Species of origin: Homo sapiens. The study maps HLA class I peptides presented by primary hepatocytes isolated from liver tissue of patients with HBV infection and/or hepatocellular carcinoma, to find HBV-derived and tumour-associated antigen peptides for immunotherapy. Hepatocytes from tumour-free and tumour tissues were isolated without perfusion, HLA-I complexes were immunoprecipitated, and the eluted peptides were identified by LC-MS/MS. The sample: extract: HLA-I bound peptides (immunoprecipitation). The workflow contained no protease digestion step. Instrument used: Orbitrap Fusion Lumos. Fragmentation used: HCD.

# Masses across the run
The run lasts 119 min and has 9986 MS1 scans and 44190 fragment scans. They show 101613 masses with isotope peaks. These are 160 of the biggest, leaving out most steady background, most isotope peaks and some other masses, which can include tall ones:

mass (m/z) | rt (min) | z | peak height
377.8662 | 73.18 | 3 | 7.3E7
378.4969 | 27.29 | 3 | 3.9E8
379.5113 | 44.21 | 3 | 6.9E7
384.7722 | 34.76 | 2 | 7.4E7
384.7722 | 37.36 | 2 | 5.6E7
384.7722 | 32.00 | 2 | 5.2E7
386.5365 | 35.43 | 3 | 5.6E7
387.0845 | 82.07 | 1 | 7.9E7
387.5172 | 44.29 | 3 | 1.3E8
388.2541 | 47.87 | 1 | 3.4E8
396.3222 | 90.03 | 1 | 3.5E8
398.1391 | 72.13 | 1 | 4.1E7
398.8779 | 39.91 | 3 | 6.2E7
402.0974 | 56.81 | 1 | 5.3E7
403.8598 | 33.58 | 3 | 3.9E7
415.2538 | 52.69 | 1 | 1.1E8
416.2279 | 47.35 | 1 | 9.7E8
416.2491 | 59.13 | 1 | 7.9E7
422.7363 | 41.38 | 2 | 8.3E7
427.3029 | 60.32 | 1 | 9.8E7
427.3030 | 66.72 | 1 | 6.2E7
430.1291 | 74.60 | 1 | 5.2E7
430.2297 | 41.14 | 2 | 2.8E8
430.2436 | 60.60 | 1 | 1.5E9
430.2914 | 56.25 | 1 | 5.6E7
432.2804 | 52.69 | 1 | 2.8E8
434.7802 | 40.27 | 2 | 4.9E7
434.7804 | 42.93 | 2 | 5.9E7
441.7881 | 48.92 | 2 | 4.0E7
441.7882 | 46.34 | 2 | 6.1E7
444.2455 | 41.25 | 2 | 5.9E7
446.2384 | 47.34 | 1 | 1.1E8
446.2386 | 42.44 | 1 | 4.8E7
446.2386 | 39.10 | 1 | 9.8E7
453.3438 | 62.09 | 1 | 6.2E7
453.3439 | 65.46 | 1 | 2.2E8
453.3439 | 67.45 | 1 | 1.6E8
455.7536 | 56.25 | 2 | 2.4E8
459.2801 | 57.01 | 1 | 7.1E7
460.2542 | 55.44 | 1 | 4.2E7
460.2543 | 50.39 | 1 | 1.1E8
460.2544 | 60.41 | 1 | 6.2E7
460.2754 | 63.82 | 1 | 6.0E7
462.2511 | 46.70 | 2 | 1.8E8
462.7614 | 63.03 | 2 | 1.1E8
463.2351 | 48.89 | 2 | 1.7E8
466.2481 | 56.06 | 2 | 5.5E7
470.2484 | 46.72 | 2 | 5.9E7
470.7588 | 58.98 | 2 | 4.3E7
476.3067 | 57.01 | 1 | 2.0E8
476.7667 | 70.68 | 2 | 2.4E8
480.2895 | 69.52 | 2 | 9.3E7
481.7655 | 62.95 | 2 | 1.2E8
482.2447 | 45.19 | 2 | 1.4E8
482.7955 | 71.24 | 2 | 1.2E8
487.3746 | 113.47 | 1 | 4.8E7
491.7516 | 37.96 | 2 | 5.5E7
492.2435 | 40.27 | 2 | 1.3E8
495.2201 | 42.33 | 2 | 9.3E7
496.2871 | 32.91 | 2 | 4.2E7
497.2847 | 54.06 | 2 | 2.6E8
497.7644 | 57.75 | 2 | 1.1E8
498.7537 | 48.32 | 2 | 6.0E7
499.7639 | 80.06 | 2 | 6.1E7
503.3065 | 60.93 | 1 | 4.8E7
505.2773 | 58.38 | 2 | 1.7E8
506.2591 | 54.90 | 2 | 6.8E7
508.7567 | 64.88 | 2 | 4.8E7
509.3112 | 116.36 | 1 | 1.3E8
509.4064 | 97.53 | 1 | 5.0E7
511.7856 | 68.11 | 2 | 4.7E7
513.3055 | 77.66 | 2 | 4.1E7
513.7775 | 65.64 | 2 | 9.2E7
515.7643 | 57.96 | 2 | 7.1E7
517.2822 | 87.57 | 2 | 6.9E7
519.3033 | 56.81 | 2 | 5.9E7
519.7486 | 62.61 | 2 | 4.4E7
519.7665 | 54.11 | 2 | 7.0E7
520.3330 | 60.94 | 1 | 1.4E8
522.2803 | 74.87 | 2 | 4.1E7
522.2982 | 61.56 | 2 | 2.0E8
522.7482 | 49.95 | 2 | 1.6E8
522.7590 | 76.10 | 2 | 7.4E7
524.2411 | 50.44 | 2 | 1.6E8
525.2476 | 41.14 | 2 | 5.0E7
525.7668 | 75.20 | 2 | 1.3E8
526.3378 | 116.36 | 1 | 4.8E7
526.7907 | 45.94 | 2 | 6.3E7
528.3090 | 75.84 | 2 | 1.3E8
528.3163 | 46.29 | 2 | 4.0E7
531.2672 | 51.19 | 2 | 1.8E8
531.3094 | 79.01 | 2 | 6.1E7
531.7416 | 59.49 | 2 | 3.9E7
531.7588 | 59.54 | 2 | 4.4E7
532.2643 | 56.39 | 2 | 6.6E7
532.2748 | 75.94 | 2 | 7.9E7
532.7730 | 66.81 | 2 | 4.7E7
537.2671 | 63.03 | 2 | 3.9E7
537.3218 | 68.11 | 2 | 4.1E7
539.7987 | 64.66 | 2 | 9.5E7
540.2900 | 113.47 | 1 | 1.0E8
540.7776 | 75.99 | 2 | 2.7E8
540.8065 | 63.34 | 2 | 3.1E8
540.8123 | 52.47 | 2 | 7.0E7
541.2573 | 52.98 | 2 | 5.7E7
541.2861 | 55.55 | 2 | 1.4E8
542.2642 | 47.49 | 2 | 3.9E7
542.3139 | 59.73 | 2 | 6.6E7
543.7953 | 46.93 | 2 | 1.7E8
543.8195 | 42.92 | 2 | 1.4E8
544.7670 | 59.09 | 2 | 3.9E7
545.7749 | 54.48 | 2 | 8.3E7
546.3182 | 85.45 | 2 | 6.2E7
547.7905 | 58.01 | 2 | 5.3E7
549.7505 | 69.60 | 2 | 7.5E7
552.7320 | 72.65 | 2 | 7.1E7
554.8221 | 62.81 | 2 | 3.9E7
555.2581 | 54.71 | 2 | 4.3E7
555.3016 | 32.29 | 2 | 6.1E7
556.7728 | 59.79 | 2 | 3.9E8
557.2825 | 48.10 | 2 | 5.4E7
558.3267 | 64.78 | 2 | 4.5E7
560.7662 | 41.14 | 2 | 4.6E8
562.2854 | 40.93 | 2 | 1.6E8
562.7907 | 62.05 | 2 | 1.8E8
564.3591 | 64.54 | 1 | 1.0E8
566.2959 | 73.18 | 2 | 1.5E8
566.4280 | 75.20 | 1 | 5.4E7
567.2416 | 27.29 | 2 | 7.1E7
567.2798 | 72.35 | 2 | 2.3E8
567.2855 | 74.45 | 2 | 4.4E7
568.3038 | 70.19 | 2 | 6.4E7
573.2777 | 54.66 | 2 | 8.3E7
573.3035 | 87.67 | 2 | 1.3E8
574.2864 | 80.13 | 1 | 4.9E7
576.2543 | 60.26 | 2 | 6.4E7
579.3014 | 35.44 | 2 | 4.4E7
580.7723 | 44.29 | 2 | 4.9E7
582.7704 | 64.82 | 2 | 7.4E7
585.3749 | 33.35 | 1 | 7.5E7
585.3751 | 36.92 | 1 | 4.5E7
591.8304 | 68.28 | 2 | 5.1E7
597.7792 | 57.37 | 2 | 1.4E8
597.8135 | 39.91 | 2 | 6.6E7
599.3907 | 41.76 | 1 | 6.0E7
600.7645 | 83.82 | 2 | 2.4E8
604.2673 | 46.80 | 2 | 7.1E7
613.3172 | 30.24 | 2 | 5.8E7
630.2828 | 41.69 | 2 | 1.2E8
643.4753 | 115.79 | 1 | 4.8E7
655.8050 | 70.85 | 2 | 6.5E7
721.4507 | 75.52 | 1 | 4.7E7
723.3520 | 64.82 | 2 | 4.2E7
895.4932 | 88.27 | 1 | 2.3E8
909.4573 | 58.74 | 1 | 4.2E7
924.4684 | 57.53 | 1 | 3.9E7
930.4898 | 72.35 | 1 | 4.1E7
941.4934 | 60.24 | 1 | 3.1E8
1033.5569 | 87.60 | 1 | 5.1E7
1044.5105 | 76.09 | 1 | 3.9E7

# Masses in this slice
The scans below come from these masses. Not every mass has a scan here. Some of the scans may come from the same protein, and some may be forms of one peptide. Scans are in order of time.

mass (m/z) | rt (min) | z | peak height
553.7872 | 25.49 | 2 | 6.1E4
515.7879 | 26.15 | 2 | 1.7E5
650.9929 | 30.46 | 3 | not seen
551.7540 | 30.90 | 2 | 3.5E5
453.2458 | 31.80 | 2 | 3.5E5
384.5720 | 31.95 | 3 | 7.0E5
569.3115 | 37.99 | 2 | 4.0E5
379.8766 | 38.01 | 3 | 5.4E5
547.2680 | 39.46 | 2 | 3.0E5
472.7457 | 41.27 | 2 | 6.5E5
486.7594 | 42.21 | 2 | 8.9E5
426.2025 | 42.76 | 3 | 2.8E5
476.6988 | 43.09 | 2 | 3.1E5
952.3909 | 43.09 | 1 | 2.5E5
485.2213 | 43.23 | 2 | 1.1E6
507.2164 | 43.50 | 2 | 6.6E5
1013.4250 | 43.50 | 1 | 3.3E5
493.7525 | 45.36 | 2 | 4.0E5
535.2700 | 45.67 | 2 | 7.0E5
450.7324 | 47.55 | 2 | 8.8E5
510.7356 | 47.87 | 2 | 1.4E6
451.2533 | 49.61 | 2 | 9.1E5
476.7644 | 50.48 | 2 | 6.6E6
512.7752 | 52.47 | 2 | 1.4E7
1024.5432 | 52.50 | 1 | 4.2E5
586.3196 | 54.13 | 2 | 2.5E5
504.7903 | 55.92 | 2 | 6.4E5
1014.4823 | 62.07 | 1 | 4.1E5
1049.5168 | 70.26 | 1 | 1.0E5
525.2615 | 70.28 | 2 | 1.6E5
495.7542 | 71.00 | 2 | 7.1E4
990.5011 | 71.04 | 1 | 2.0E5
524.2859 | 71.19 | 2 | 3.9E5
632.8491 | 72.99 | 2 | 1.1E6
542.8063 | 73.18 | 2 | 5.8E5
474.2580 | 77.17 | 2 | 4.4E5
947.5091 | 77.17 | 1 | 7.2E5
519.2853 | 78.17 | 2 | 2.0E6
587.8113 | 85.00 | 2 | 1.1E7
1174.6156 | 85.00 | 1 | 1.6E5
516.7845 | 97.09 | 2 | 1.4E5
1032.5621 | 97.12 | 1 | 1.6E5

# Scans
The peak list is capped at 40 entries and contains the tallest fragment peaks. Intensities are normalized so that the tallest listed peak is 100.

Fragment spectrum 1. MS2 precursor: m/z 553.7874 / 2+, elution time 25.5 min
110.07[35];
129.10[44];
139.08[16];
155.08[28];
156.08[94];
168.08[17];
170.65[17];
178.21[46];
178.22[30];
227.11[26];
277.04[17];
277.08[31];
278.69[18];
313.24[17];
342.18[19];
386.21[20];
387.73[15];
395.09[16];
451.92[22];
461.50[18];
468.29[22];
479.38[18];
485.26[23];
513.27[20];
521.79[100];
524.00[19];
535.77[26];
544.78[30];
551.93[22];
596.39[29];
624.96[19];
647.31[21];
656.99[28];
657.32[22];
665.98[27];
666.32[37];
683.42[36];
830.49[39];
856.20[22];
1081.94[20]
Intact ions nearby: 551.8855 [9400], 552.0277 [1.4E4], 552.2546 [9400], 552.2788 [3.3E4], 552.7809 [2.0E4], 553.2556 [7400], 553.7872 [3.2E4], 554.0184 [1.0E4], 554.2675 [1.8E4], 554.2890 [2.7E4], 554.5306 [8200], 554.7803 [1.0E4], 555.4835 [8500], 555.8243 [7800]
Annotation: 156.08: y1 +H, 227.11: y2 +A, 468.29: y4 +IK, 596.39: y5 +K, 683.42: y6 +S, 830.49: y7 +F, 277.08: b2 +M(ox)E, 521.79: p-CH4SO++, 544.78: p-H2O++, 110.07: H immonium
Likeliest peptide: M(ox)EFSKIKAH
Confidence in the match: high

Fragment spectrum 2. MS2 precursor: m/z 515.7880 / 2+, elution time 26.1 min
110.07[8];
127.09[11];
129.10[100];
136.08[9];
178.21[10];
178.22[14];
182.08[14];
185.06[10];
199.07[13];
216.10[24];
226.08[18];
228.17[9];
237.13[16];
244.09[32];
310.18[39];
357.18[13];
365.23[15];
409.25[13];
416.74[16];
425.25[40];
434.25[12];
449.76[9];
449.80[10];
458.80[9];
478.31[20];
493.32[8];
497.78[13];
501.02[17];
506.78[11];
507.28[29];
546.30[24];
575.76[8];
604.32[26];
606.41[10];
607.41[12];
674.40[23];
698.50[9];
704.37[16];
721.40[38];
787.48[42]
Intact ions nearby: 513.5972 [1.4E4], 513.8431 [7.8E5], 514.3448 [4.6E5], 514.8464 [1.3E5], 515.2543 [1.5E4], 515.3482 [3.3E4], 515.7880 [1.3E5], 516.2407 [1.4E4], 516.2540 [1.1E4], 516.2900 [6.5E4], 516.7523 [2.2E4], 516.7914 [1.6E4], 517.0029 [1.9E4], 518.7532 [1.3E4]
Annotation: 182.08: y1 +Y, 310.18: y2 +K, 409.25: y3 +V, 546.30: y4 +H, 674.40: y5 +K, 787.48: y6 +L, 244.09: b2 +NE, 357.18: b3 +L, 721.40: b6 +KHV, 425.25: b7++ +K, 449.76: y7-H2O++, 226.08: b2-H2O, 604.32: b5-H2O, 704.37: b6-NH3, 416.74: b7-NH3++, 216.10: a2, 506.78: p-H2O++, 507.28: p-NH3++, 228.17: int(VK), 237.13: int(HV), 365.23: int(KHV), 478.31: int(LKHV), 493.32: int(KHVK), 110.07: H immonium, 136.08: Y immonium
Likeliest peptide: NELKHVKY
Confidence in the match: high

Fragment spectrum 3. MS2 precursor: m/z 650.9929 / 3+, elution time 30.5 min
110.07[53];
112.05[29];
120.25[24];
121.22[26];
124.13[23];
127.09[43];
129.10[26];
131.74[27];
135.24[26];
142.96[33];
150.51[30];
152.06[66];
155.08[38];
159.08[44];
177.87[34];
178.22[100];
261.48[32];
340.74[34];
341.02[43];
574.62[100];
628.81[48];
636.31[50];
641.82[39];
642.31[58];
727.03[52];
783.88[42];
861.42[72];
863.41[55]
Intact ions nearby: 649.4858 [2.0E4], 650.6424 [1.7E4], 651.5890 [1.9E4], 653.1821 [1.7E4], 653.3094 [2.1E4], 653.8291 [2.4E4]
Annotation: nothing assigned
Likeliest peptide: unidentified

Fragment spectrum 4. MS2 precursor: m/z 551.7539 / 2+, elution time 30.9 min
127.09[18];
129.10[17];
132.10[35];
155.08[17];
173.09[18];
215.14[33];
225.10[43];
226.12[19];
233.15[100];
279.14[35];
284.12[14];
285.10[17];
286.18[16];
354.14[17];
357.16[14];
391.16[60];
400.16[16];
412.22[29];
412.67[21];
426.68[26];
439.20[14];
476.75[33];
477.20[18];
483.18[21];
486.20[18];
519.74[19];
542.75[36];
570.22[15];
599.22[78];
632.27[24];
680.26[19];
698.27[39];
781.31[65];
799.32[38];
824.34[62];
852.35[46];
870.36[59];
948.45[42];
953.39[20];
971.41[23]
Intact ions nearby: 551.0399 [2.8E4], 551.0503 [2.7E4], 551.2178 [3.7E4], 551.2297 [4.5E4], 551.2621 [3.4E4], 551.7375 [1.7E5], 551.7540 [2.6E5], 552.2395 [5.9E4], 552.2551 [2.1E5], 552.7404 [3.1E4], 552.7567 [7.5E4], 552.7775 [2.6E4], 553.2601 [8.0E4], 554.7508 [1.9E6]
Annotation: 132.10: y1 +L, 233.15: y2 +T, 225.10: b2 +SH, 354.14: b3 +E, 483.18: b4 +E, 570.22: b5 +S, 698.27: b6 +Q, 799.32: b7 +T, 400.16: b7++, 870.36: b8 +A, 971.41: b9 +T, 215.14: y2-H2O, 286.18: y3-H2O, 680.26: b6-H2O, 781.31: b7-H2O, 391.16: b7-H2O++, 852.35: b8-H2O, 426.68: b8-H2O++, 953.39: b9-H2O, 477.20: b9-H2O++, 542.75: p-H2O++, 155.08: int(TA-H2O), 173.09: int(TA)
Likeliest peptide: SHEESQTATL
Confidence in the match: high

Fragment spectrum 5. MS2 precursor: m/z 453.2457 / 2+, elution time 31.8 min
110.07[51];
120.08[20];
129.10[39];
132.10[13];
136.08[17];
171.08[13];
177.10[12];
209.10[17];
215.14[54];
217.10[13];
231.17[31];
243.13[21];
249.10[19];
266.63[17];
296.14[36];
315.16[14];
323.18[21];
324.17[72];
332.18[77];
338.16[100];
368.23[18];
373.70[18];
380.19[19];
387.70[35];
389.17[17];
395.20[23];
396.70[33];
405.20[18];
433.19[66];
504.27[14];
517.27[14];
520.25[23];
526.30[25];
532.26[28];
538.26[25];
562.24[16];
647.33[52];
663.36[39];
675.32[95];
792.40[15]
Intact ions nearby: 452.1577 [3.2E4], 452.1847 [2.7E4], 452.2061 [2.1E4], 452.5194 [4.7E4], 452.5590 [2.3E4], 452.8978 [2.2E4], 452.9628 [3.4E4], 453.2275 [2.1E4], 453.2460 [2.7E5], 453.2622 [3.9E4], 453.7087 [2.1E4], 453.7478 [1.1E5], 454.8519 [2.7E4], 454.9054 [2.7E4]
Annotation: 132.10: y1 +L, 231.17: y2 +V, 368.23: y3 +H, 526.30: y5 +SA, 663.36: y6 +H, 332.18: y6++, 792.40: y7 +E, 396.70: y7++, 243.13: b2 +LE, 380.19: b3 +H, 538.26: b5 +SA, 675.32: b6 +H, 338.16: b6++, 387.70: b7++ +V, 323.18: y6-H2O++, 520.25: b5-H2O, 215.14: a2, 647.33: a6, 209.10: int(AH), 296.14: int(HSA), 395.20: int(SAHV), 433.19: int(HSAH), 110.07: H immonium
Likeliest peptide: LEHSAHVL
Confidence in the match: high

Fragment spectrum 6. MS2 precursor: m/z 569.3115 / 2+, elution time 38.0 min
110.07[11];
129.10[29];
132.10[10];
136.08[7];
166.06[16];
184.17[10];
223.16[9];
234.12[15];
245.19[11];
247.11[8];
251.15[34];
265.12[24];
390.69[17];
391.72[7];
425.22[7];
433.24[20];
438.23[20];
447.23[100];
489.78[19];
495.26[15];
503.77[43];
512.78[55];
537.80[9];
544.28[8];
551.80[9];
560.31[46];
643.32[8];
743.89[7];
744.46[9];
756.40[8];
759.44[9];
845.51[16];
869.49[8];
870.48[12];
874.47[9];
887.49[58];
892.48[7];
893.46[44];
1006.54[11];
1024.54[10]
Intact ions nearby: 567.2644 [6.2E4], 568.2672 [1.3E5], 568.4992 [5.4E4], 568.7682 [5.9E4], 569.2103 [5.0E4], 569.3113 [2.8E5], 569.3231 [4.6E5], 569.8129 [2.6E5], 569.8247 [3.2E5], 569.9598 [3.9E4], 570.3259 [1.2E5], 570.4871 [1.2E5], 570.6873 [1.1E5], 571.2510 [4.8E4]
Annotation: 132.10: y1 +L, 744.46: y6, 845.51: y7 +T, 892.48: b7, 874.47: b7-H2O, 438.23: b7-NH3++, 265.12: a2, 560.31: p-H2O++, 136.08: Y immonium
Likeliest peptide: EYTKKIENL
Confidence in the match: high

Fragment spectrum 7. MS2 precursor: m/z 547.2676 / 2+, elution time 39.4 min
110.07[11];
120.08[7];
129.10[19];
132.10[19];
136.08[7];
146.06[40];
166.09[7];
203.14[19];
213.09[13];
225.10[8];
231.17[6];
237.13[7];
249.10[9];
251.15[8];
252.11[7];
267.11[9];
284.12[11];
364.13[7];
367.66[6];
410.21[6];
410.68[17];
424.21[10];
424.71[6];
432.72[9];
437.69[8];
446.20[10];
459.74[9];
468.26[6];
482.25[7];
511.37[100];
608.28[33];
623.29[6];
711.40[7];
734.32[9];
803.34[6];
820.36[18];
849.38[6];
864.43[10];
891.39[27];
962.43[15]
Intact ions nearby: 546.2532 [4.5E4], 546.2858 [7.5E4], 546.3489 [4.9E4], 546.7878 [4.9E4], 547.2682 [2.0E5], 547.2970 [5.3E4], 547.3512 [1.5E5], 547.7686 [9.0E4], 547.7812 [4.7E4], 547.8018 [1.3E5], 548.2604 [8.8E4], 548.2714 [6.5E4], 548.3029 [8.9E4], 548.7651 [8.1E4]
Annotation: 132.10: y1 +L, 203.14: y2 +A, 251.15: b2 +LH, 608.28: b5 +DQN, 820.36: b7 +PD, 410.68: b7++, 891.39: b8 +A, 446.20: b8++, 962.43: b9 +A, 803.34: b7-NH3, 437.69: b8-NH3++, 284.12: int(PDA), 110.07: H immonium
Likeliest peptide: LHDQNPDAAL
Confidence in the match: high

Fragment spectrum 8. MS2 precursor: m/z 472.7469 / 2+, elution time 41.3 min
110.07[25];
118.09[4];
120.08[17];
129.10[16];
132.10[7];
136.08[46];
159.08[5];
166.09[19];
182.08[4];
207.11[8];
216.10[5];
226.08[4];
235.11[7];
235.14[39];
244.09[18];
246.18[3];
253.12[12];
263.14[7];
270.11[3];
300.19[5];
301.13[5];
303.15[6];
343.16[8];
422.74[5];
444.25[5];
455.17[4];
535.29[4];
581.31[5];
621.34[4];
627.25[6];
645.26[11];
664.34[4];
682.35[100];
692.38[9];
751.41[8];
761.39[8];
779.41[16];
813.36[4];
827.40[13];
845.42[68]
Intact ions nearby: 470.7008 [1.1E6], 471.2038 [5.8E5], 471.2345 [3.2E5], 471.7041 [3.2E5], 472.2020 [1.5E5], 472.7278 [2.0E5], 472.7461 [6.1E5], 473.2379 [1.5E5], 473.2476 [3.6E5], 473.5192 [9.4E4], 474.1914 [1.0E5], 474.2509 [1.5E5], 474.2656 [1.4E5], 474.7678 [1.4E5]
Annotation: 166.09: y1 +F, 253.12: y2 +S, 581.31: y5 +RTA, 682.35: y6 +T, 845.42: y7 +Y, 263.14: b2 +VY, 621.34: b5 +TRT, 692.38: b6 +A, 779.41: b7 +S, 235.11: y2-H2O, 664.34: y6-H2O, 827.40: y7-H2O, 761.39: b7-H2O, 235.14: a2, 751.41: a7, 159.08: int(AS), 120.08: F immonium, 136.08: Y immonium
Likeliest peptide: VYTRTASF
Confidence in the match: high

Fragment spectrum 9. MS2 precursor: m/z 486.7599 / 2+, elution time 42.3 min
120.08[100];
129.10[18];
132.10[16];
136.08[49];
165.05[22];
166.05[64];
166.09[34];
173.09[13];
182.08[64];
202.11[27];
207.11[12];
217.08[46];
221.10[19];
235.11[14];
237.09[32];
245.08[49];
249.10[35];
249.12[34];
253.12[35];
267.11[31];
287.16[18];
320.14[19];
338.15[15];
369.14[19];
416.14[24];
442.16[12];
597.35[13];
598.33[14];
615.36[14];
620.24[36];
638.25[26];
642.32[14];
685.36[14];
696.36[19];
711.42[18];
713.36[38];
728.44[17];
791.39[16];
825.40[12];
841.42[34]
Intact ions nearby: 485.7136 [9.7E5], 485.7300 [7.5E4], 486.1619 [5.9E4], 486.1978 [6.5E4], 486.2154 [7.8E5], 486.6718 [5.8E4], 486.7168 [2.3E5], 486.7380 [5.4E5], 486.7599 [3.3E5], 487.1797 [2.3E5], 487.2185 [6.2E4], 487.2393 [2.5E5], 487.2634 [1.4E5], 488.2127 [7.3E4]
Annotation: 132.10: y1 +L, 615.36: y5, 728.44: y6 +I, 245.08: b2 +DE, 642.32: b5 +IRQ, 713.36: b6 +A, 841.42: b7 +Q, 598.33: y5-NH3, 711.42: y6-NH3, 249.12: b4-NH3++, 217.08: a2, 685.36: a6
Likeliest peptide: DEIRQAQL
Confidence in the match: high

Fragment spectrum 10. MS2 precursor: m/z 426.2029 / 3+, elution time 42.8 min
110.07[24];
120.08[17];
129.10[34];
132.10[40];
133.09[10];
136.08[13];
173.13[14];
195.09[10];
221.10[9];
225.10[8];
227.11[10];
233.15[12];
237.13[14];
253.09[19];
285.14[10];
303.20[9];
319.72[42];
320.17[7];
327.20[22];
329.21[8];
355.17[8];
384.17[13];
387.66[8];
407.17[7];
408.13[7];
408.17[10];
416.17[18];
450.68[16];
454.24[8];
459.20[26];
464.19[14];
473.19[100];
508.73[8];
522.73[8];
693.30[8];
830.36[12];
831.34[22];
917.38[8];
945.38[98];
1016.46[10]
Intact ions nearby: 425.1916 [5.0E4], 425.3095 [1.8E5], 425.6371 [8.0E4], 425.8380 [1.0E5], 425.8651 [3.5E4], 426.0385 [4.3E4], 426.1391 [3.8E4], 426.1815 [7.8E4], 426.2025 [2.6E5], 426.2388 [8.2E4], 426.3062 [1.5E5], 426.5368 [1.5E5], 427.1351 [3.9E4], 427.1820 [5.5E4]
Annotation: 132.10: y1 +I, 233.15: y2 +T, 253.09: b2 +DH, 387.66: b6++, 831.34: b7 +G, 416.17: b7++, 945.38: b8 +N, 473.19: b8++, 522.73: b9++ +V, 407.17: b7-H2O++, 464.19: b8-H2O++, 225.10: a2, 917.38: a8, 320.17: int(RY), 110.07: H immonium, 136.08: Y immonium
Likeliest peptide: DHDRYSGNVTI
Confidence in the match: high

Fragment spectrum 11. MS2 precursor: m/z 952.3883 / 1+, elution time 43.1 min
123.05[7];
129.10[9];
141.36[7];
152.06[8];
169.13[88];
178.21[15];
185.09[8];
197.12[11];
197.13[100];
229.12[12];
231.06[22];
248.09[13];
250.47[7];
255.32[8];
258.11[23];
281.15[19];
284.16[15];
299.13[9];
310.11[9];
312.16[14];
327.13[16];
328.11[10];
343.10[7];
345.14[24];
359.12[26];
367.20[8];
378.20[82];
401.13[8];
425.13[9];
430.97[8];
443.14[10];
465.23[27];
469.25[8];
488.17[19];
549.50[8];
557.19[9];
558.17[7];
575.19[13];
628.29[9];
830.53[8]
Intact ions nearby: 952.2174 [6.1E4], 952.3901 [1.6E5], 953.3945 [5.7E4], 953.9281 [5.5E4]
Annotation: 281.15: y2 +VY, 378.20: y3 +P, 465.23: y4 +S, 231.06: b2 +DD, 359.12: b3 +Q, 488.17: b4 +E, 575.19: b5 +S, 557.19: b5-H2O, 558.17: b5-NH3, 284.16: int(SPV), 327.13: int(QES-H2O), 345.14: int(QES)
Likeliest peptide: DDQESPVY
Confidence in the match: high

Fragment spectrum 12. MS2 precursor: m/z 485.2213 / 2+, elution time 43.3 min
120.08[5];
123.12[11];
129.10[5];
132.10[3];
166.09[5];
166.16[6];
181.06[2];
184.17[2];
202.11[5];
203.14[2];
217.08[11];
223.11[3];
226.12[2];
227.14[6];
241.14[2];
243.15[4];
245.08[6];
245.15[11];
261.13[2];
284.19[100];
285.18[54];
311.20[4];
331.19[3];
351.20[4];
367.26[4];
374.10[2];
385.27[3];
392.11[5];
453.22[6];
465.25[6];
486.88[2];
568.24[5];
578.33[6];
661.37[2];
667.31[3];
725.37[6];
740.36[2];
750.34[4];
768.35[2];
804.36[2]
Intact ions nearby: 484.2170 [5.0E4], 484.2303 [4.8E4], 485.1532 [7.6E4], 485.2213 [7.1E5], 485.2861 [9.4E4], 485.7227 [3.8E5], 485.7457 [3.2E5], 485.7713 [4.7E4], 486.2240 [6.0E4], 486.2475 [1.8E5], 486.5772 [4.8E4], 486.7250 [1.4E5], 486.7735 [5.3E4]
Annotation: 166.09: y1 +F, 223.11: y2 +G, 351.20: y3 +K, 465.25: y4 +N, 578.33: y5 +L, 725.37: y6 +M(ox), 245.08: b2 +DE, 392.11: b3 +M(ox), 804.36: b7, 661.37: y6-CH4SO, 374.10: b3-H2O, 740.36: b7-CH4SO, 217.08: a2, 453.22: p-CH4SO++, 120.08: F immonium
Likeliest peptide: DEM(ox)LNKGF
Confidence in the match: high

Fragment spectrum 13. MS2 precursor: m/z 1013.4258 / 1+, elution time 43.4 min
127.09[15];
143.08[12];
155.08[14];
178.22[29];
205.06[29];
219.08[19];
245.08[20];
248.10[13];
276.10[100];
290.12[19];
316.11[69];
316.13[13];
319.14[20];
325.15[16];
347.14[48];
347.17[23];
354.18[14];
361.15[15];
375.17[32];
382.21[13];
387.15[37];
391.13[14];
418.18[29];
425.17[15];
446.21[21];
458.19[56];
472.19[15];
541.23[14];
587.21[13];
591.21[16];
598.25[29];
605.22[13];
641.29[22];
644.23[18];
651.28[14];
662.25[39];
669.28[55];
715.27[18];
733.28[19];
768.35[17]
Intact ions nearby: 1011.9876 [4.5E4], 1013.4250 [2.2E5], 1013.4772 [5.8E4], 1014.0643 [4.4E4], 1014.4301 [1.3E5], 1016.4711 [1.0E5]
Annotation: 245.08: b2 +DE, 316.11: b3 +A, 387.15: b4 +A, 458.19: b5 +A, 605.22: b6 +M(ox), 662.25: b7 +G, 733.28: b8 +A, 541.23: b6-CH4SO, 587.21: b6-H2O, 598.25: b7-CH4SO, 644.23: b7-H2O, 669.28: b8-CH4SO, 715.27: b8-H2O, 768.35: b9-CH4SO, 276.10: int(AM(ox)G), 290.12: int(AAM(ox)), 347.14: int(AAM(ox)G), 361.15: int(AAAM(ox)), 375.17: int(M(ox)GAV)
Likeliest peptide: DEAAAM(ox)GAVY
Confidence in the match: high

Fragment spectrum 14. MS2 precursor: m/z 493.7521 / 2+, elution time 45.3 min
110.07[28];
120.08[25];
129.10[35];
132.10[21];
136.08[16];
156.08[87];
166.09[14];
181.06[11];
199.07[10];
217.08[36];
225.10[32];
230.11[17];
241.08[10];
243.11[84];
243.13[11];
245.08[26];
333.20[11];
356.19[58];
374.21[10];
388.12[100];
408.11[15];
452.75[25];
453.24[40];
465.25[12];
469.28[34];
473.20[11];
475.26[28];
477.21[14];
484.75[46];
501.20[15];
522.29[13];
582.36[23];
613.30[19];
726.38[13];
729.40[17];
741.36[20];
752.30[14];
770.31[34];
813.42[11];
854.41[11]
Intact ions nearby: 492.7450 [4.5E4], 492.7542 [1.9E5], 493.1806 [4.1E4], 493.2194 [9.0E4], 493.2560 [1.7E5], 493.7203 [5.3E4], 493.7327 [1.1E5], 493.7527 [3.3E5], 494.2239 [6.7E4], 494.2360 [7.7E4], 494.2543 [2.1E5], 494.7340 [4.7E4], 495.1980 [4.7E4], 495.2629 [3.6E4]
Annotation: 156.08: y1 +H, 243.11: y2 +S, 356.19: y3 +I, 469.28: y4 +I, 582.36: y5 +L, 729.40: y6 +M(ox), 225.10: y2-H2O, 241.08: b2-NH3, 388.12: b3-NH3, 501.20: b4-NH3, 613.30: b5-H2O, 726.38: b6-H2O, 813.42: b7-H2O, 230.11: a2, 484.75: p-H2O++, 374.21: int(M(ox)LI), 110.07: H immonium
Likeliest peptide: QEM(ox)LIISH
Confidence in the match: high

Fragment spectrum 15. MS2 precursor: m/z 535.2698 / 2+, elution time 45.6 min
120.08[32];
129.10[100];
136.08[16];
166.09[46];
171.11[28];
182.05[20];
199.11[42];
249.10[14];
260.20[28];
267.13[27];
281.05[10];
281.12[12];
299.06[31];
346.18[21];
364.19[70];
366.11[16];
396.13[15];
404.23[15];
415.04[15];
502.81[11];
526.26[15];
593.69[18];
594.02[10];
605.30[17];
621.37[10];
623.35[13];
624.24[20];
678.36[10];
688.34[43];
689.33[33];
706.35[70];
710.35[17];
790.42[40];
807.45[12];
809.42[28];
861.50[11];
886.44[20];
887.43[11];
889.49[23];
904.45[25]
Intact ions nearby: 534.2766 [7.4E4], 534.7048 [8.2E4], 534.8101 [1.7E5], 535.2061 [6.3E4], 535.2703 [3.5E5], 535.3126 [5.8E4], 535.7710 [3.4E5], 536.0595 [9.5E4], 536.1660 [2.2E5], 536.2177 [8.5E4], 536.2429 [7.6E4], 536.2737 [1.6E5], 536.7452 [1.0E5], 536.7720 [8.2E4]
Annotation: 166.09: y1 +F, 267.13: y2 +T, 364.19: y3 +P, 605.30: b5, 706.35: b6 +T, 904.45: b8 +PT, 346.18: y3-H2O, 688.34: b6-H2O, 689.33: b6-NH3, 886.44: b8-H2O, 887.43: b8-NH3, 678.36: a6, 526.26: p-H2O++, 171.11: int(TP-CO), 199.11: int(TP), 120.08: F immonium, 136.08: Y immonium
Likeliest peptide: KYNQATPTF
Confidence in the match: high

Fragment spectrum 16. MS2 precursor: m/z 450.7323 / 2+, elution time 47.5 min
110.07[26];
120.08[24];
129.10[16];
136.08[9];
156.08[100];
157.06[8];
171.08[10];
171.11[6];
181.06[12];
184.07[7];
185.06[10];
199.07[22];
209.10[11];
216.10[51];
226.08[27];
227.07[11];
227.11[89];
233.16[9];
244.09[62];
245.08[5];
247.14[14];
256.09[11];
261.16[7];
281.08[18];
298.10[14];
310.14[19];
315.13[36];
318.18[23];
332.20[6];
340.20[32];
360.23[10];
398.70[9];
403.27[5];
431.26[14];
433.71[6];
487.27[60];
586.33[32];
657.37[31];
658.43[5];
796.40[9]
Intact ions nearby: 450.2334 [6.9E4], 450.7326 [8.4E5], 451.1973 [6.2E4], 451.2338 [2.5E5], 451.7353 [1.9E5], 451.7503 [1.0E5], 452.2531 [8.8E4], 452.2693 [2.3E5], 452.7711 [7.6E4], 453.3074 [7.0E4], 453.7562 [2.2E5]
Annotation: 156.08: y1 +H, 227.11: y2 +A, 340.20: y3 +I, 487.27: y4 +F, 586.33: y5 +V, 657.37: y6 +A, 244.09: b2 +NE, 315.13: b3 +A, 209.10: y2-H2O, 226.08: b2-H2O, 227.07: b2-NH3, 298.10: b3-NH3, 216.10: a2, 171.11: int(AV), 233.16: int(FI-CO), 247.14: int(VF), 261.16: int(FI), 318.18: int(AVF), 332.20: int(FIA), 360.23: int(VFI), 431.26: int(AVFI), 110.07: H immonium, 120.08: F immonium
Likeliest peptide: NEAVFIAH
Confidence in the match: high

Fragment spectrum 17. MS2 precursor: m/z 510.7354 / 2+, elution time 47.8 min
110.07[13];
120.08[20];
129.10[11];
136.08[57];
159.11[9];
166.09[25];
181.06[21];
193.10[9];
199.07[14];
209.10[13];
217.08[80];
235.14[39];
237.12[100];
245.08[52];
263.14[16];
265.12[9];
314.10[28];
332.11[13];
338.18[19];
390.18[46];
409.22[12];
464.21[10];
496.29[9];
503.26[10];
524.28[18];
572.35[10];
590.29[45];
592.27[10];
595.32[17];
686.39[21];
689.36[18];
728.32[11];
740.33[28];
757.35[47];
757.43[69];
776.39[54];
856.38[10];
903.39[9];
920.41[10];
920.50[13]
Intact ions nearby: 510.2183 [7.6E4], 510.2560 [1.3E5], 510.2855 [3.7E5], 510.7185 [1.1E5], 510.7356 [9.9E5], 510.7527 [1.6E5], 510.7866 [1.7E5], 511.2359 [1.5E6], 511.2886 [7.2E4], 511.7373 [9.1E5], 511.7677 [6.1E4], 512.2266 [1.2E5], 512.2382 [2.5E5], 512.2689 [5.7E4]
Annotation: 390.18: y3 +HAY, 503.26: y4 +I, 590.29: y5 +S, 689.36: y6 +V, 776.39: y7 +S, 245.08: b2 +DE, 332.11: b3 +S, 314.10: b3-H2O, 217.08: a2, 209.10: int(HA), 338.18: int(SIH), 409.22: int(SIHA), 110.07: H immonium, 136.08: Y immonium
Likeliest peptide: DESVSIHAY
Confidence in the match: high

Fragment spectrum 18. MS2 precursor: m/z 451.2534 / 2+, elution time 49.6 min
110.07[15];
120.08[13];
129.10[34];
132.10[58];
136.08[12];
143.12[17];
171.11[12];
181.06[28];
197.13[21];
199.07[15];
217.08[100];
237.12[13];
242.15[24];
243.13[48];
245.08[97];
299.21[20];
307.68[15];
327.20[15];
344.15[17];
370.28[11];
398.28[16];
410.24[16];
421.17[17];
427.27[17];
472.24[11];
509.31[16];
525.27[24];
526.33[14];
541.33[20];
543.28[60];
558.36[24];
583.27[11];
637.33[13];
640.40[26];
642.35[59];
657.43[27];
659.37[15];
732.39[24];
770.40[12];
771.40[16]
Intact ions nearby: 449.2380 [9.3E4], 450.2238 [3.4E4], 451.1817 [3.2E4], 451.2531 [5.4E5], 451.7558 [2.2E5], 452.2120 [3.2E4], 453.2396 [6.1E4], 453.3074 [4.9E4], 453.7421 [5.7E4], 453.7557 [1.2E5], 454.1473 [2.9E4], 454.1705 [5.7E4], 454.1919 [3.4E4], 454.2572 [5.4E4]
Annotation: 132.10: y1 +L, 558.36: y5, 657.43: y6 +V, 245.08: b2 +DE, 344.15: b3 +V, 472.24: b4 +K, 543.28: b5 +A, 642.35: b6 +V, 770.40: b7 +Q, 242.15: y2-H2O, 243.13: y2-NH3, 541.33: y5-NH3, 640.40: y6-NH3, 525.27: b5-H2O, 217.08: a2, 143.12: int(AV-CO), 171.11: int(AV), 299.21: int(VKA), 398.28: int(VKAV), 427.27: int(KAVQ)
Likeliest peptide: DEVKAVQL
Confidence in the match: high

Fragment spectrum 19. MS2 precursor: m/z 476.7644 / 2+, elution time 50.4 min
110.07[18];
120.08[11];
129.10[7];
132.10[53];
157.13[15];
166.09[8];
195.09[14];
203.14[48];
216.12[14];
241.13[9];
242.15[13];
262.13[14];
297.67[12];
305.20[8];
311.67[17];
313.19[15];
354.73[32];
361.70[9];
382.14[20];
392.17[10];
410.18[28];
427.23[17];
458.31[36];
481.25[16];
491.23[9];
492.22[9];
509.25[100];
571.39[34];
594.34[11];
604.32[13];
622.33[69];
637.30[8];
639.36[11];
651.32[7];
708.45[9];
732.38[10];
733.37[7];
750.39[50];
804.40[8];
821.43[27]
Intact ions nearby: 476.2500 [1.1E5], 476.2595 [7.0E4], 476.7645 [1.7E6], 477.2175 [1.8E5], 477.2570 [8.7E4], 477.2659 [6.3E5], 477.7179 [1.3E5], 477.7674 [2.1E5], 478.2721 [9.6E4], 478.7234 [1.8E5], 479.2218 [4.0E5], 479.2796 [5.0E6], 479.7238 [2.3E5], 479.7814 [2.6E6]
Annotation: 132.10: y1 +I, 203.14: y2 +A, 195.09: b2 +GH, 410.18: b4 +SQ, 509.25: b5 +V, 622.33: b6 +L, 311.67: b6++, 750.39: b7 +Q, 821.43: b8 +A, 313.19: y3-H2O, 392.17: b4-H2O, 491.23: b5-H2O, 492.22: b5-NH3, 604.32: b6-H2O, 732.38: b7-H2O, 804.40: b8-NH3, 481.25: a5, 594.34: a6, 242.15: int(LQ), 110.07: H immonium
Likeliest peptide: GHSQVLQAI
Confidence in the match: medium
Other possibilities: GHQSVIQAL (very low)
More than one sequence is compatible with the scan.

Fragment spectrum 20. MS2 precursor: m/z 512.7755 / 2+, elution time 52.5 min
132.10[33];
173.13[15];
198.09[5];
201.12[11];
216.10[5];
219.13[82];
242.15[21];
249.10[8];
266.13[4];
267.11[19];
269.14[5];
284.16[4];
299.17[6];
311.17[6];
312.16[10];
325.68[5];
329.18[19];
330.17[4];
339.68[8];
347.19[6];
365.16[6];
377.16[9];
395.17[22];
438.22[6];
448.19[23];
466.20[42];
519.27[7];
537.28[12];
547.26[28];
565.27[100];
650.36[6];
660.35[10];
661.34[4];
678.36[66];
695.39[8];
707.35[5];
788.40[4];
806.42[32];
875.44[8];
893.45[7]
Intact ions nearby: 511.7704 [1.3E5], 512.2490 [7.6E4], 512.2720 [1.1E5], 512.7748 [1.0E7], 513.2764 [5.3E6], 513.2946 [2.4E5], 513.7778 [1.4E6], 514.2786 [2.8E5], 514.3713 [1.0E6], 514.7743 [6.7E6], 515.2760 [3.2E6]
Annotation: 132.10: y1 +L, 219.13: y2 +S, 347.19: y3 +Q, 267.11: b2 +EH, 395.17: b3 +Q, 466.20: b4 +A, 565.27: b5 +V, 678.36: b6 +L, 339.68: b6++, 806.42: b7 +Q, 893.45: b8 +S, 201.12: y2-H2O, 329.18: y3-H2O, 330.17: y3-NH3, 249.10: b2-H2O, 377.16: b3-H2O, 448.19: b4-H2O, 547.26: b5-H2O, 660.35: b6-H2O, 661.34: b6-NH3, 788.40: b7-H2O, 875.44: b8-H2O, 438.22: b8-H2O++, 537.28: a5, 650.36: a6, 198.09: int(QS-H2O), 216.10: int(QS), 242.15: int(LQ), 266.13: int(HQ), 299.17: int(QAV)
Likeliest peptide: EHQAVLQSL
Confidence in the match: high

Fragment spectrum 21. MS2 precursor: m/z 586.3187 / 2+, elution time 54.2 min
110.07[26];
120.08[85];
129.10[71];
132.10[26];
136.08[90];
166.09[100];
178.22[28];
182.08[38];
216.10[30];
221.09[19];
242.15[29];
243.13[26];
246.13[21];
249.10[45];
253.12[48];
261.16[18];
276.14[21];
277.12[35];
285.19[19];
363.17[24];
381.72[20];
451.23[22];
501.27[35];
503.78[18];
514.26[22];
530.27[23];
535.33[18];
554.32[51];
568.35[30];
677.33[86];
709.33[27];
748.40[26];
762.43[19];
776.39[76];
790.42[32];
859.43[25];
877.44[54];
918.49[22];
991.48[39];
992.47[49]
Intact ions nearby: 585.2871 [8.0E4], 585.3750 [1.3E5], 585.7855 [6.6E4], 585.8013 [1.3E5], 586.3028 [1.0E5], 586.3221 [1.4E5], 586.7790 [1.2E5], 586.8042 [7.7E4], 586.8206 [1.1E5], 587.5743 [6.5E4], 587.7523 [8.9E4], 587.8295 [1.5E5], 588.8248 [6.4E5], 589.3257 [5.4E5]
Annotation: 166.09: y1 +F, 535.33: y4 +KLQ, 249.10: b2 +(pyro)-QH, 503.78: b8++, 276.14: y2-H2O, 277.12: y2-NH3, 554.32: p-CH4SO++, 110.07: H immonium, 120.08: F immonium
Likeliest peptide: (pyro)-QHM(ox)KLKLQF
Confidence in the match: fairly high
Probable co-eluting peptide: DERIYVTNY (2+), giving 182.08: y1, 514.26: b4, 776.39: b6, 877.44: b7, 991.48: b8

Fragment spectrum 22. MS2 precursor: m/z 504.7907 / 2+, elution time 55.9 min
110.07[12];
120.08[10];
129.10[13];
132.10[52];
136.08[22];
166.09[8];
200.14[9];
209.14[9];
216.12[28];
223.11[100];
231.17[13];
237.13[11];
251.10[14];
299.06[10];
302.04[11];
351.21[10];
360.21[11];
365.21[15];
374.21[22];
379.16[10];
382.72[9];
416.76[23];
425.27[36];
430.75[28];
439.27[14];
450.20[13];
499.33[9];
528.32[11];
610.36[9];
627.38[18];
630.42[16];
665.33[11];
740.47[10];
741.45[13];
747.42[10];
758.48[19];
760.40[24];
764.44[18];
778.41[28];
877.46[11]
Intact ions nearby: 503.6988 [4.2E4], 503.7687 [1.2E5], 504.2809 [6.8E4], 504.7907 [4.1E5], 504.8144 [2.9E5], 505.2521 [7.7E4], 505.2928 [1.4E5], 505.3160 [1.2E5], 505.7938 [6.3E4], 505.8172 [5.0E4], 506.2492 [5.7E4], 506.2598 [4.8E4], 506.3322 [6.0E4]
Annotation: 132.10: y1 +I, 231.17: y2 +V, 630.42: y6, 758.48: y7 +Q, 251.10: b2 +SY, 379.16: b3 +Q, 450.20: b4 +A, 665.33: b6 +KS, 778.41: b7 +L, 740.47: y7-H2O, 741.45: y7-NH3, 760.40: b7-H2O, 223.11: a2, 200.14: int(AK), 136.08: Y immonium
Likeliest peptide: SYQAKSLVI
Confidence in the match: high

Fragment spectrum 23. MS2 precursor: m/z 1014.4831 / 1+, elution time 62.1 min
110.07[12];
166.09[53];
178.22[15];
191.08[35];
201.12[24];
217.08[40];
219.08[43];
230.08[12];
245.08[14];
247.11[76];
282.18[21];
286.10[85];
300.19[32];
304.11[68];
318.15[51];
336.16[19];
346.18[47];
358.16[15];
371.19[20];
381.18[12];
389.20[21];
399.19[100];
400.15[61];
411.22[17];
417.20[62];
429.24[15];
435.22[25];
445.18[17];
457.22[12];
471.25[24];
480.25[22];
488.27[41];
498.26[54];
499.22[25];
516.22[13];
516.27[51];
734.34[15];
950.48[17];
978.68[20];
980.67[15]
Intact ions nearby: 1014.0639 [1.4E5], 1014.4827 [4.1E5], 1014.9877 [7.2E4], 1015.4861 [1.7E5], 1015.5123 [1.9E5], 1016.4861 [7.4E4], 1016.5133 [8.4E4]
Annotation: 400.15: y3 +M(ox)AY, 499.22: y4 +V, 217.08: b2 +SE, 304.11: b3 +S, 417.20: b4 +L, 516.27: b5 +V, 336.16: y3-CH4SO, 435.22: y4-CH4SO, 399.19: b4-H2O, 498.26: b5-H2O, 389.20: a4, 488.27: a5, 950.48: p-CH4SO, 282.18: int(SLV-H2O), 300.19: int(SLV), 318.15: int(VM(ox)A), 346.18: int(VVM(ox)), 429.24: int(ESLV)
Likeliest peptide: SESLVVM(ox)AY
Confidence in the match: high

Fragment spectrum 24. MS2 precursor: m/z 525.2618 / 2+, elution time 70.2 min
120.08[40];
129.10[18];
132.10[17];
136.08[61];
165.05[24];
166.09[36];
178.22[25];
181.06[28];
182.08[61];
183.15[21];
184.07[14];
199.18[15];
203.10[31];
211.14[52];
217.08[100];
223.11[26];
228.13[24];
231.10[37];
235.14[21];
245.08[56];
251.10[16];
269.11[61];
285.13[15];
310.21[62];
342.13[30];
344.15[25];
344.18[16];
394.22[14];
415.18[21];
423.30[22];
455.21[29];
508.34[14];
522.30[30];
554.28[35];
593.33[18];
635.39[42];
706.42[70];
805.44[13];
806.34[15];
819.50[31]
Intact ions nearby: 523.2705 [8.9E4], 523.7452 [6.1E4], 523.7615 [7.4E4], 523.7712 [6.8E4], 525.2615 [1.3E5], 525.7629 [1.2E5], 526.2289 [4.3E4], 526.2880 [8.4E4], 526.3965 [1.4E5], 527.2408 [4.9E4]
Annotation: 182.08: y1 +Y, 269.11: y2 +S, 805.44: y7, 245.08: b2 +DE, 342.13: b3 +P, 455.21: b4 +L, 554.28: b5 +V, 251.10: y2-H2O, 217.08: a2, 310.21: int(PLV), 423.30: int(PLVL), 136.08: Y immonium
Likeliest peptide: DEPLVLNSY
Confidence in the match: high

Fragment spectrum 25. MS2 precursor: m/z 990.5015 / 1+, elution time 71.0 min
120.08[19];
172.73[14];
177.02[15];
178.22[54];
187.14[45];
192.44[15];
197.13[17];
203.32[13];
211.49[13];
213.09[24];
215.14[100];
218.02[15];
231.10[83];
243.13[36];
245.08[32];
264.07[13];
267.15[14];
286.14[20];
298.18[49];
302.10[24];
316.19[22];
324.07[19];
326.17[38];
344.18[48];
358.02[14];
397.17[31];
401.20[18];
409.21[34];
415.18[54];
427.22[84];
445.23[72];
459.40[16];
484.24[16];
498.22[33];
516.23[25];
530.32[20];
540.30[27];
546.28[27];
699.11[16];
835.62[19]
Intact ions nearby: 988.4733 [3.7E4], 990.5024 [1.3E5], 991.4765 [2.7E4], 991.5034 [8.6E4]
Annotation: 546.28: y5, 243.13: b2 +EL, 344.18: b3 +T, 445.23: b4 +T, 427.22: b4-H2O, 215.14: a2, 316.19: a3, 298.18: int(PSL), 415.18: int(TEPS)
Likeliest peptide: ELTTEPSLT
Confidence in the match: fairly high

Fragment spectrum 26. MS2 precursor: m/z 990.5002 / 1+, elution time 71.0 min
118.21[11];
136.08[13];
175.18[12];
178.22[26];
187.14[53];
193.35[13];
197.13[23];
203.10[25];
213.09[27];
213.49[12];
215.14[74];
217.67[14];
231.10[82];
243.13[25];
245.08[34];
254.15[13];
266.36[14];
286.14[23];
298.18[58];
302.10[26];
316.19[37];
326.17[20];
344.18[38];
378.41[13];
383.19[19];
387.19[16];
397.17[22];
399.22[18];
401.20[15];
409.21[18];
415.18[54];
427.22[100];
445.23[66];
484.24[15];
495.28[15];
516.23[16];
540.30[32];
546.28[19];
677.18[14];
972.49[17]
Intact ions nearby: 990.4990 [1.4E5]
Annotation: 316.19: y3 +SPL, 231.10: b2 +TE, 344.18: b3 +L, 445.23: b4 +T, 546.28: b5 +T, 298.18: y3-H2O, 427.22: b4-H2O, 203.10: a2, 972.49: p-H2O, 415.18: int(TESP)
Likeliest peptide: TELTTESPL
Confidence in the match: fairly high

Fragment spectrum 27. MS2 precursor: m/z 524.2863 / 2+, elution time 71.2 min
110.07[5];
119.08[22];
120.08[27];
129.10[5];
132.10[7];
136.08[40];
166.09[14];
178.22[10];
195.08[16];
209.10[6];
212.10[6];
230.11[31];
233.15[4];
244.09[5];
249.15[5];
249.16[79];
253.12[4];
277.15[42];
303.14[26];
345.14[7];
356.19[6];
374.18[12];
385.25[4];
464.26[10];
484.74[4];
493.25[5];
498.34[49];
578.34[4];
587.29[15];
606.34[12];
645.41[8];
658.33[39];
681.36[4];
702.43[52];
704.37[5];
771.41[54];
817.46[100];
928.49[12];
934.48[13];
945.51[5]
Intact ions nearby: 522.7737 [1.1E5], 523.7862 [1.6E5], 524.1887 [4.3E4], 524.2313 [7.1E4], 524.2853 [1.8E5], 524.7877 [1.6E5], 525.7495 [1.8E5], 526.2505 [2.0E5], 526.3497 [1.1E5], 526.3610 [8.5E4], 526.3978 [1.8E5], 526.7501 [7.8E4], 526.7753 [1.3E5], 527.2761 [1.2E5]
Annotation: 166.09: y1 +F, 303.14: y2 +H, 374.18: y3 +A, 587.29: y5 +NV, 658.33: y6 +A, 771.41: y7 +I, 934.48: y8 +Y, 277.15: b2 +LY, 249.16: a2, 209.10: int(AH), 356.19: int(ANVA), 110.07: H immonium, 120.08: F immonium, 136.08: Y immonium
Likeliest peptide: LYIANVAHF
Confidence in the match: high

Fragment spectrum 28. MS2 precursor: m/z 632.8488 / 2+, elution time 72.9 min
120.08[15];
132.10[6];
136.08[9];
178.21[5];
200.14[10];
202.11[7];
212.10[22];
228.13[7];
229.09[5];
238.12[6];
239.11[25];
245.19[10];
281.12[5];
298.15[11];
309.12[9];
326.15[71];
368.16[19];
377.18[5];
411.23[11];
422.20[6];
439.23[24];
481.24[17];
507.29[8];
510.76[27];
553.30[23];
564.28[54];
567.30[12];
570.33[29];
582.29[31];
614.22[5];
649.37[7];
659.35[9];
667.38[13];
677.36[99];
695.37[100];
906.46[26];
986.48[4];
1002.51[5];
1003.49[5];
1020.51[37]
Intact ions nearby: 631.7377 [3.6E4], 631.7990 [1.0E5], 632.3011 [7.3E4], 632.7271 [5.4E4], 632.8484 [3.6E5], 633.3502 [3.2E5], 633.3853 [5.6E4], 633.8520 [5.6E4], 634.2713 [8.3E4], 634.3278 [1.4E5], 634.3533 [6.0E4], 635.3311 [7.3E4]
Annotation: 132.10: y1 +I, 245.19: y2 +L, 570.33: y5 +PNN, 239.11: b2 +TH, 368.16: b3 +E, 481.24: b4 +L, 582.29: b5 +T, 695.37: b6 +I, 906.46: b8 +PN, 1020.51: b9 +N, 510.76: b9++, 567.30: b10++ +L, 553.30: y5-NH3, 564.28: b5-H2O, 677.36: b6-H2O, 1002.51: b9-H2O, 1003.49: b9-NH3, 667.38: a6, 200.14: int(NL-CO), 212.10: int(PN), 228.13: int(NL), 229.09: int(NN), 326.15: int(PNN), 439.23: int(IPNN)
Likeliest peptide: THELTIPNNLI
Confidence in the match: high

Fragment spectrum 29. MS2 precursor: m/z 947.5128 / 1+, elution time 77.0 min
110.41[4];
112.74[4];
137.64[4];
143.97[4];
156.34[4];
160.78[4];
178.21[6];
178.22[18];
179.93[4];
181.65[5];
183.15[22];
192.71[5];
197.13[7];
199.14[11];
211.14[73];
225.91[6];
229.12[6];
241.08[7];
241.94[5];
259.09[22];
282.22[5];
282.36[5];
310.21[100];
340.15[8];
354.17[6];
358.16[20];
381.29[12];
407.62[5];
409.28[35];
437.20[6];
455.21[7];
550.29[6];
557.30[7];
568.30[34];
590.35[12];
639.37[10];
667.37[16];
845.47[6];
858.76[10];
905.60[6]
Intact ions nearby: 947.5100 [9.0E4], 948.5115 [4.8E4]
Annotation: 590.35: y5, 259.09: b2 +EE, 358.16: b3 +V, 455.21: b4 +P, 568.30: b5 +L, 667.37: b6 +V, 437.20: b4-H2O, 550.29: b5-H2O, 639.37: a6, 310.21: int(VPL), 409.28: int(VPLV)
Likeliest peptide: EEVPLVVY
Confidence in the match: fairly high

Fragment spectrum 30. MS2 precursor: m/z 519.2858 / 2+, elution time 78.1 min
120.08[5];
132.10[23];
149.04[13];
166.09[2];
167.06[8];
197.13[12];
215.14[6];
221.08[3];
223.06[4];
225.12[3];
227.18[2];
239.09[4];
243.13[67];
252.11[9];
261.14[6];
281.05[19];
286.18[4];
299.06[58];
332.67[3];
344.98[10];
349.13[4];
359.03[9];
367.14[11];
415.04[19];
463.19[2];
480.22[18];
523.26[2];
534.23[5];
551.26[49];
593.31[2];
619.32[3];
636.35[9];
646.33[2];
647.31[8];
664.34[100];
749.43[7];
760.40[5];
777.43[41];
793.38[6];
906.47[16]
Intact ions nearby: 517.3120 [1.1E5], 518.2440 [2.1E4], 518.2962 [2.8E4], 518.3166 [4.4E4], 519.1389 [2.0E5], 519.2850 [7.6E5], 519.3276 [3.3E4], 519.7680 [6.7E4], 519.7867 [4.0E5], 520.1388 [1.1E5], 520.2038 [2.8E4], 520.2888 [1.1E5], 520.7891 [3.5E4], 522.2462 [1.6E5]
Annotation: 132.10: y1 +L, 261.14: y2 +E, 252.11: b2 +NH, 367.14: b3 +D, 480.22: b4 +I, 551.26: b5 +A, 664.34: b6 +L, 332.67: b6++, 777.43: b7 +L, 906.47: b8 +E, 243.13: y2-H2O, 349.13: b3-H2O, 463.19: b4-NH3, 534.23: b5-NH3, 646.33: b6-H2O, 647.31: b6-NH3, 760.40: b7-NH3, 523.26: a5, 636.35: a6, 749.43: a7, 227.18: int(LL)
Likeliest peptide: NHDIALLEL
Confidence in the match: high

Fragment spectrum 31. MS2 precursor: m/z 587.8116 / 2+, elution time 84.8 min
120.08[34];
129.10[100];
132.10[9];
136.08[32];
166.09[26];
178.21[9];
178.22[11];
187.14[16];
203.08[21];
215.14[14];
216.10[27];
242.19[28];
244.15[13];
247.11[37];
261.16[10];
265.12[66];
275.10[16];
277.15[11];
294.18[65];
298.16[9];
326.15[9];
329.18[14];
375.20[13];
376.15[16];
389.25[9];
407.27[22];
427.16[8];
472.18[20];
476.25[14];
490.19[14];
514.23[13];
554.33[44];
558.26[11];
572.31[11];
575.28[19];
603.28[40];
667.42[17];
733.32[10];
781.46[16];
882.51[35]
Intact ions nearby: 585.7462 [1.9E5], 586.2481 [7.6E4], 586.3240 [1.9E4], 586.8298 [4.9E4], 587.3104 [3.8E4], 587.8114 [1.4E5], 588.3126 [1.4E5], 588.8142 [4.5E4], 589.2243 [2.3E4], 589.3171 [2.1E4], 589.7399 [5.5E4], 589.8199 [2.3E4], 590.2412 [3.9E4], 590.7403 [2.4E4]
Annotation: 166.09: y1 +F, 294.18: y2 +K, 407.27: y3 +L, 554.33: y4 +F, 667.42: y5 +I, 781.46: y6 +N, 882.51: y7 +T, 277.15: y2-NH3, 389.25: y3-H2O, 275.10: b2-H2O, 376.15: b3-H2O, 490.19: b4-H2O, 603.28: b5-H2O, 265.12: a2, 216.10: int(TN), 242.19: int(LK), 261.16: int(IF), 329.18: int(TNI), 375.20: int(NIF), 476.25: int(TNIF), 120.08: F immonium, 136.08: Y immonium
Likeliest peptide: EYTNIFLKF
Confidence in the match: high

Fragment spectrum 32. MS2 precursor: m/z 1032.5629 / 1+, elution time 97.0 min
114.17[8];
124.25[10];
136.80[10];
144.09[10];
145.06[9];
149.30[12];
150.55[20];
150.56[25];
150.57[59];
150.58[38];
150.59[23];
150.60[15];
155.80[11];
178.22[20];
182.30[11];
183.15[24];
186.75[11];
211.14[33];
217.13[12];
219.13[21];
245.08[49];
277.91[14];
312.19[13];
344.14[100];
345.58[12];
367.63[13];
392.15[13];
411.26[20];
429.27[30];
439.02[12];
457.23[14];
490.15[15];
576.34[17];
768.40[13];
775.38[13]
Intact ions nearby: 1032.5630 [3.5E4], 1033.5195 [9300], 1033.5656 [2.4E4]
Annotation: 219.13: y2 +TV, 429.27: y4 +PL, 576.34: y5 +F, 245.08: b2 +DE, 344.14: b3 +V, 457.23: b4 +I, 411.26: y4-H2O, 312.19: int(PLT)
Likeliest peptide: DEVIFPLTV
Confidence in the match: high

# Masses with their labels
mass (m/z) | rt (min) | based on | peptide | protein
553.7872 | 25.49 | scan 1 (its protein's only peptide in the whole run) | M(ox)EFSKIKAH | SLC10A1 (rests on one peptide)
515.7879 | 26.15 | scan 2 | NELKHVKY | SMAD4
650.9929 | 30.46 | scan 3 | no label | -
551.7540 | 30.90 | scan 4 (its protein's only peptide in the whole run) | SHEESQTATL | RABEPK (rests on one peptide)
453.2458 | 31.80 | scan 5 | LEHSAHVL | PARP1
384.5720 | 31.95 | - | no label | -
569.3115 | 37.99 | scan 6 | EYTKKIENL | UBE2K
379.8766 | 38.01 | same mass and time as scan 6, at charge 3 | EYTKKIENL | UBE2K
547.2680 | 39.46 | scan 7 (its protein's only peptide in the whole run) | LHDQNPDAAL | COPE (rests on one peptide)
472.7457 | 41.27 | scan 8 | VYTRTASF | NAGLU
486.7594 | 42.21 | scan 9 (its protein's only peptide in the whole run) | DEIRQAQL | KHDRBS3 (rests on one peptide)
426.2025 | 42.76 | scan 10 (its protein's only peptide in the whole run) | DHDRYSGNVTI | USP45 (rests on one peptide)
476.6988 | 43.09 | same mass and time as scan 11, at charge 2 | DDQESPVY | SIN3A
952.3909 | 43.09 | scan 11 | DDQESPVY | SIN3A
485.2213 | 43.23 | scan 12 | DEM(ox)LNKGF | EIF4A3
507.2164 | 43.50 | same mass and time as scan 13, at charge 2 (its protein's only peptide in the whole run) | DEAAAM(ox)GAVY | HYOU1 (rests on one peptide)
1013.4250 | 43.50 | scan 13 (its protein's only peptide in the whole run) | DEAAAM(ox)GAVY | HYOU1 (rests on one peptide)
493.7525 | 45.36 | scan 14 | QEM(ox)LIISH | GCN1
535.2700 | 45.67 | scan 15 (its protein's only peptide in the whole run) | KYNQATPTF | EVL (rests on one peptide)
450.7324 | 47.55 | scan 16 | NEAVFIAH | RBAK
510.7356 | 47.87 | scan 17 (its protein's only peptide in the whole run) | DESVSIHAY | PPP4R4 (rests on one peptide)
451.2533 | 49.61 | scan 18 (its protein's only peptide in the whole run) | DEVKAVQL | MAP3K20 (rests on one peptide)
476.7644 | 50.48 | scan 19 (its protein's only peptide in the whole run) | GHSQVLQAI (uncertain) | NFKBIZ, if the peptide is right (rests on one peptide)
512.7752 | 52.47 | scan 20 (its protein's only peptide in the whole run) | EHQAVLQSL | KLC4 (rests on one peptide)
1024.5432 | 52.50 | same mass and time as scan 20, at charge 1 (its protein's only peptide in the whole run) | EHQAVLQSL | KLC4 (rests on one peptide)
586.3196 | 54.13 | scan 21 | (pyro)-QHM(ox)KLKLQF | TRAPPC14
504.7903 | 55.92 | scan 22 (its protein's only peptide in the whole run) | SYQAKSLVI | PIPOX (rests on one peptide)
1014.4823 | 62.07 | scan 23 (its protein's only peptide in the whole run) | SESLVVM(ox)AY | MTX3 (rests on one peptide)
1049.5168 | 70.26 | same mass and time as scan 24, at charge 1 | DEPLVLNSY | F9
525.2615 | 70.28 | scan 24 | DEPLVLNSY | F9
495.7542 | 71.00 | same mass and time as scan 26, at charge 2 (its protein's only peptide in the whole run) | TELTTESPL | SLCO4A1 (rests on one peptide)
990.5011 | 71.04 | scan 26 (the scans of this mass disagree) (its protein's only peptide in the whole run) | TELTTESPL | SLCO4A1 (rests on one peptide)
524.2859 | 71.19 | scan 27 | LYIANVAHF | SLC37A2
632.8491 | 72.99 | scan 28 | THELTIPNNLI | PCBP1
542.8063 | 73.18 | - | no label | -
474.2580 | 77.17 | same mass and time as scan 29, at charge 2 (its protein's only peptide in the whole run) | EEVPLVVY | SYNPO (rests on one peptide)
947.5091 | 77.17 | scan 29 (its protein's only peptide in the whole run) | EEVPLVVY | SYNPO (rests on one peptide)
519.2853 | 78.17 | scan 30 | NHDIALLEL | F9
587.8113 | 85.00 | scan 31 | EYTNIFLKF | F9
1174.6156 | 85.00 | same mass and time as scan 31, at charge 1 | EYTNIFLKF | F9
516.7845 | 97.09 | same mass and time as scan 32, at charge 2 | DEVIFPLTV | TRAPPC14
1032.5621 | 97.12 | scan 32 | DEVIFPLTV | TRAPPC14

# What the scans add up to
- Scans 21 and 32: 2 peptides of Trafficking protein particle complex subunit 14 (TRAPPC14, Q8WVR3). These scans cover residues 148-156 and 468-476 of its 580 residues.
- Scans 24, 30 and 31: 3 peptides of Coagulation factor IX (F9, P00740). These scans cover residues 313-330 and 340-348 of its 461 residues.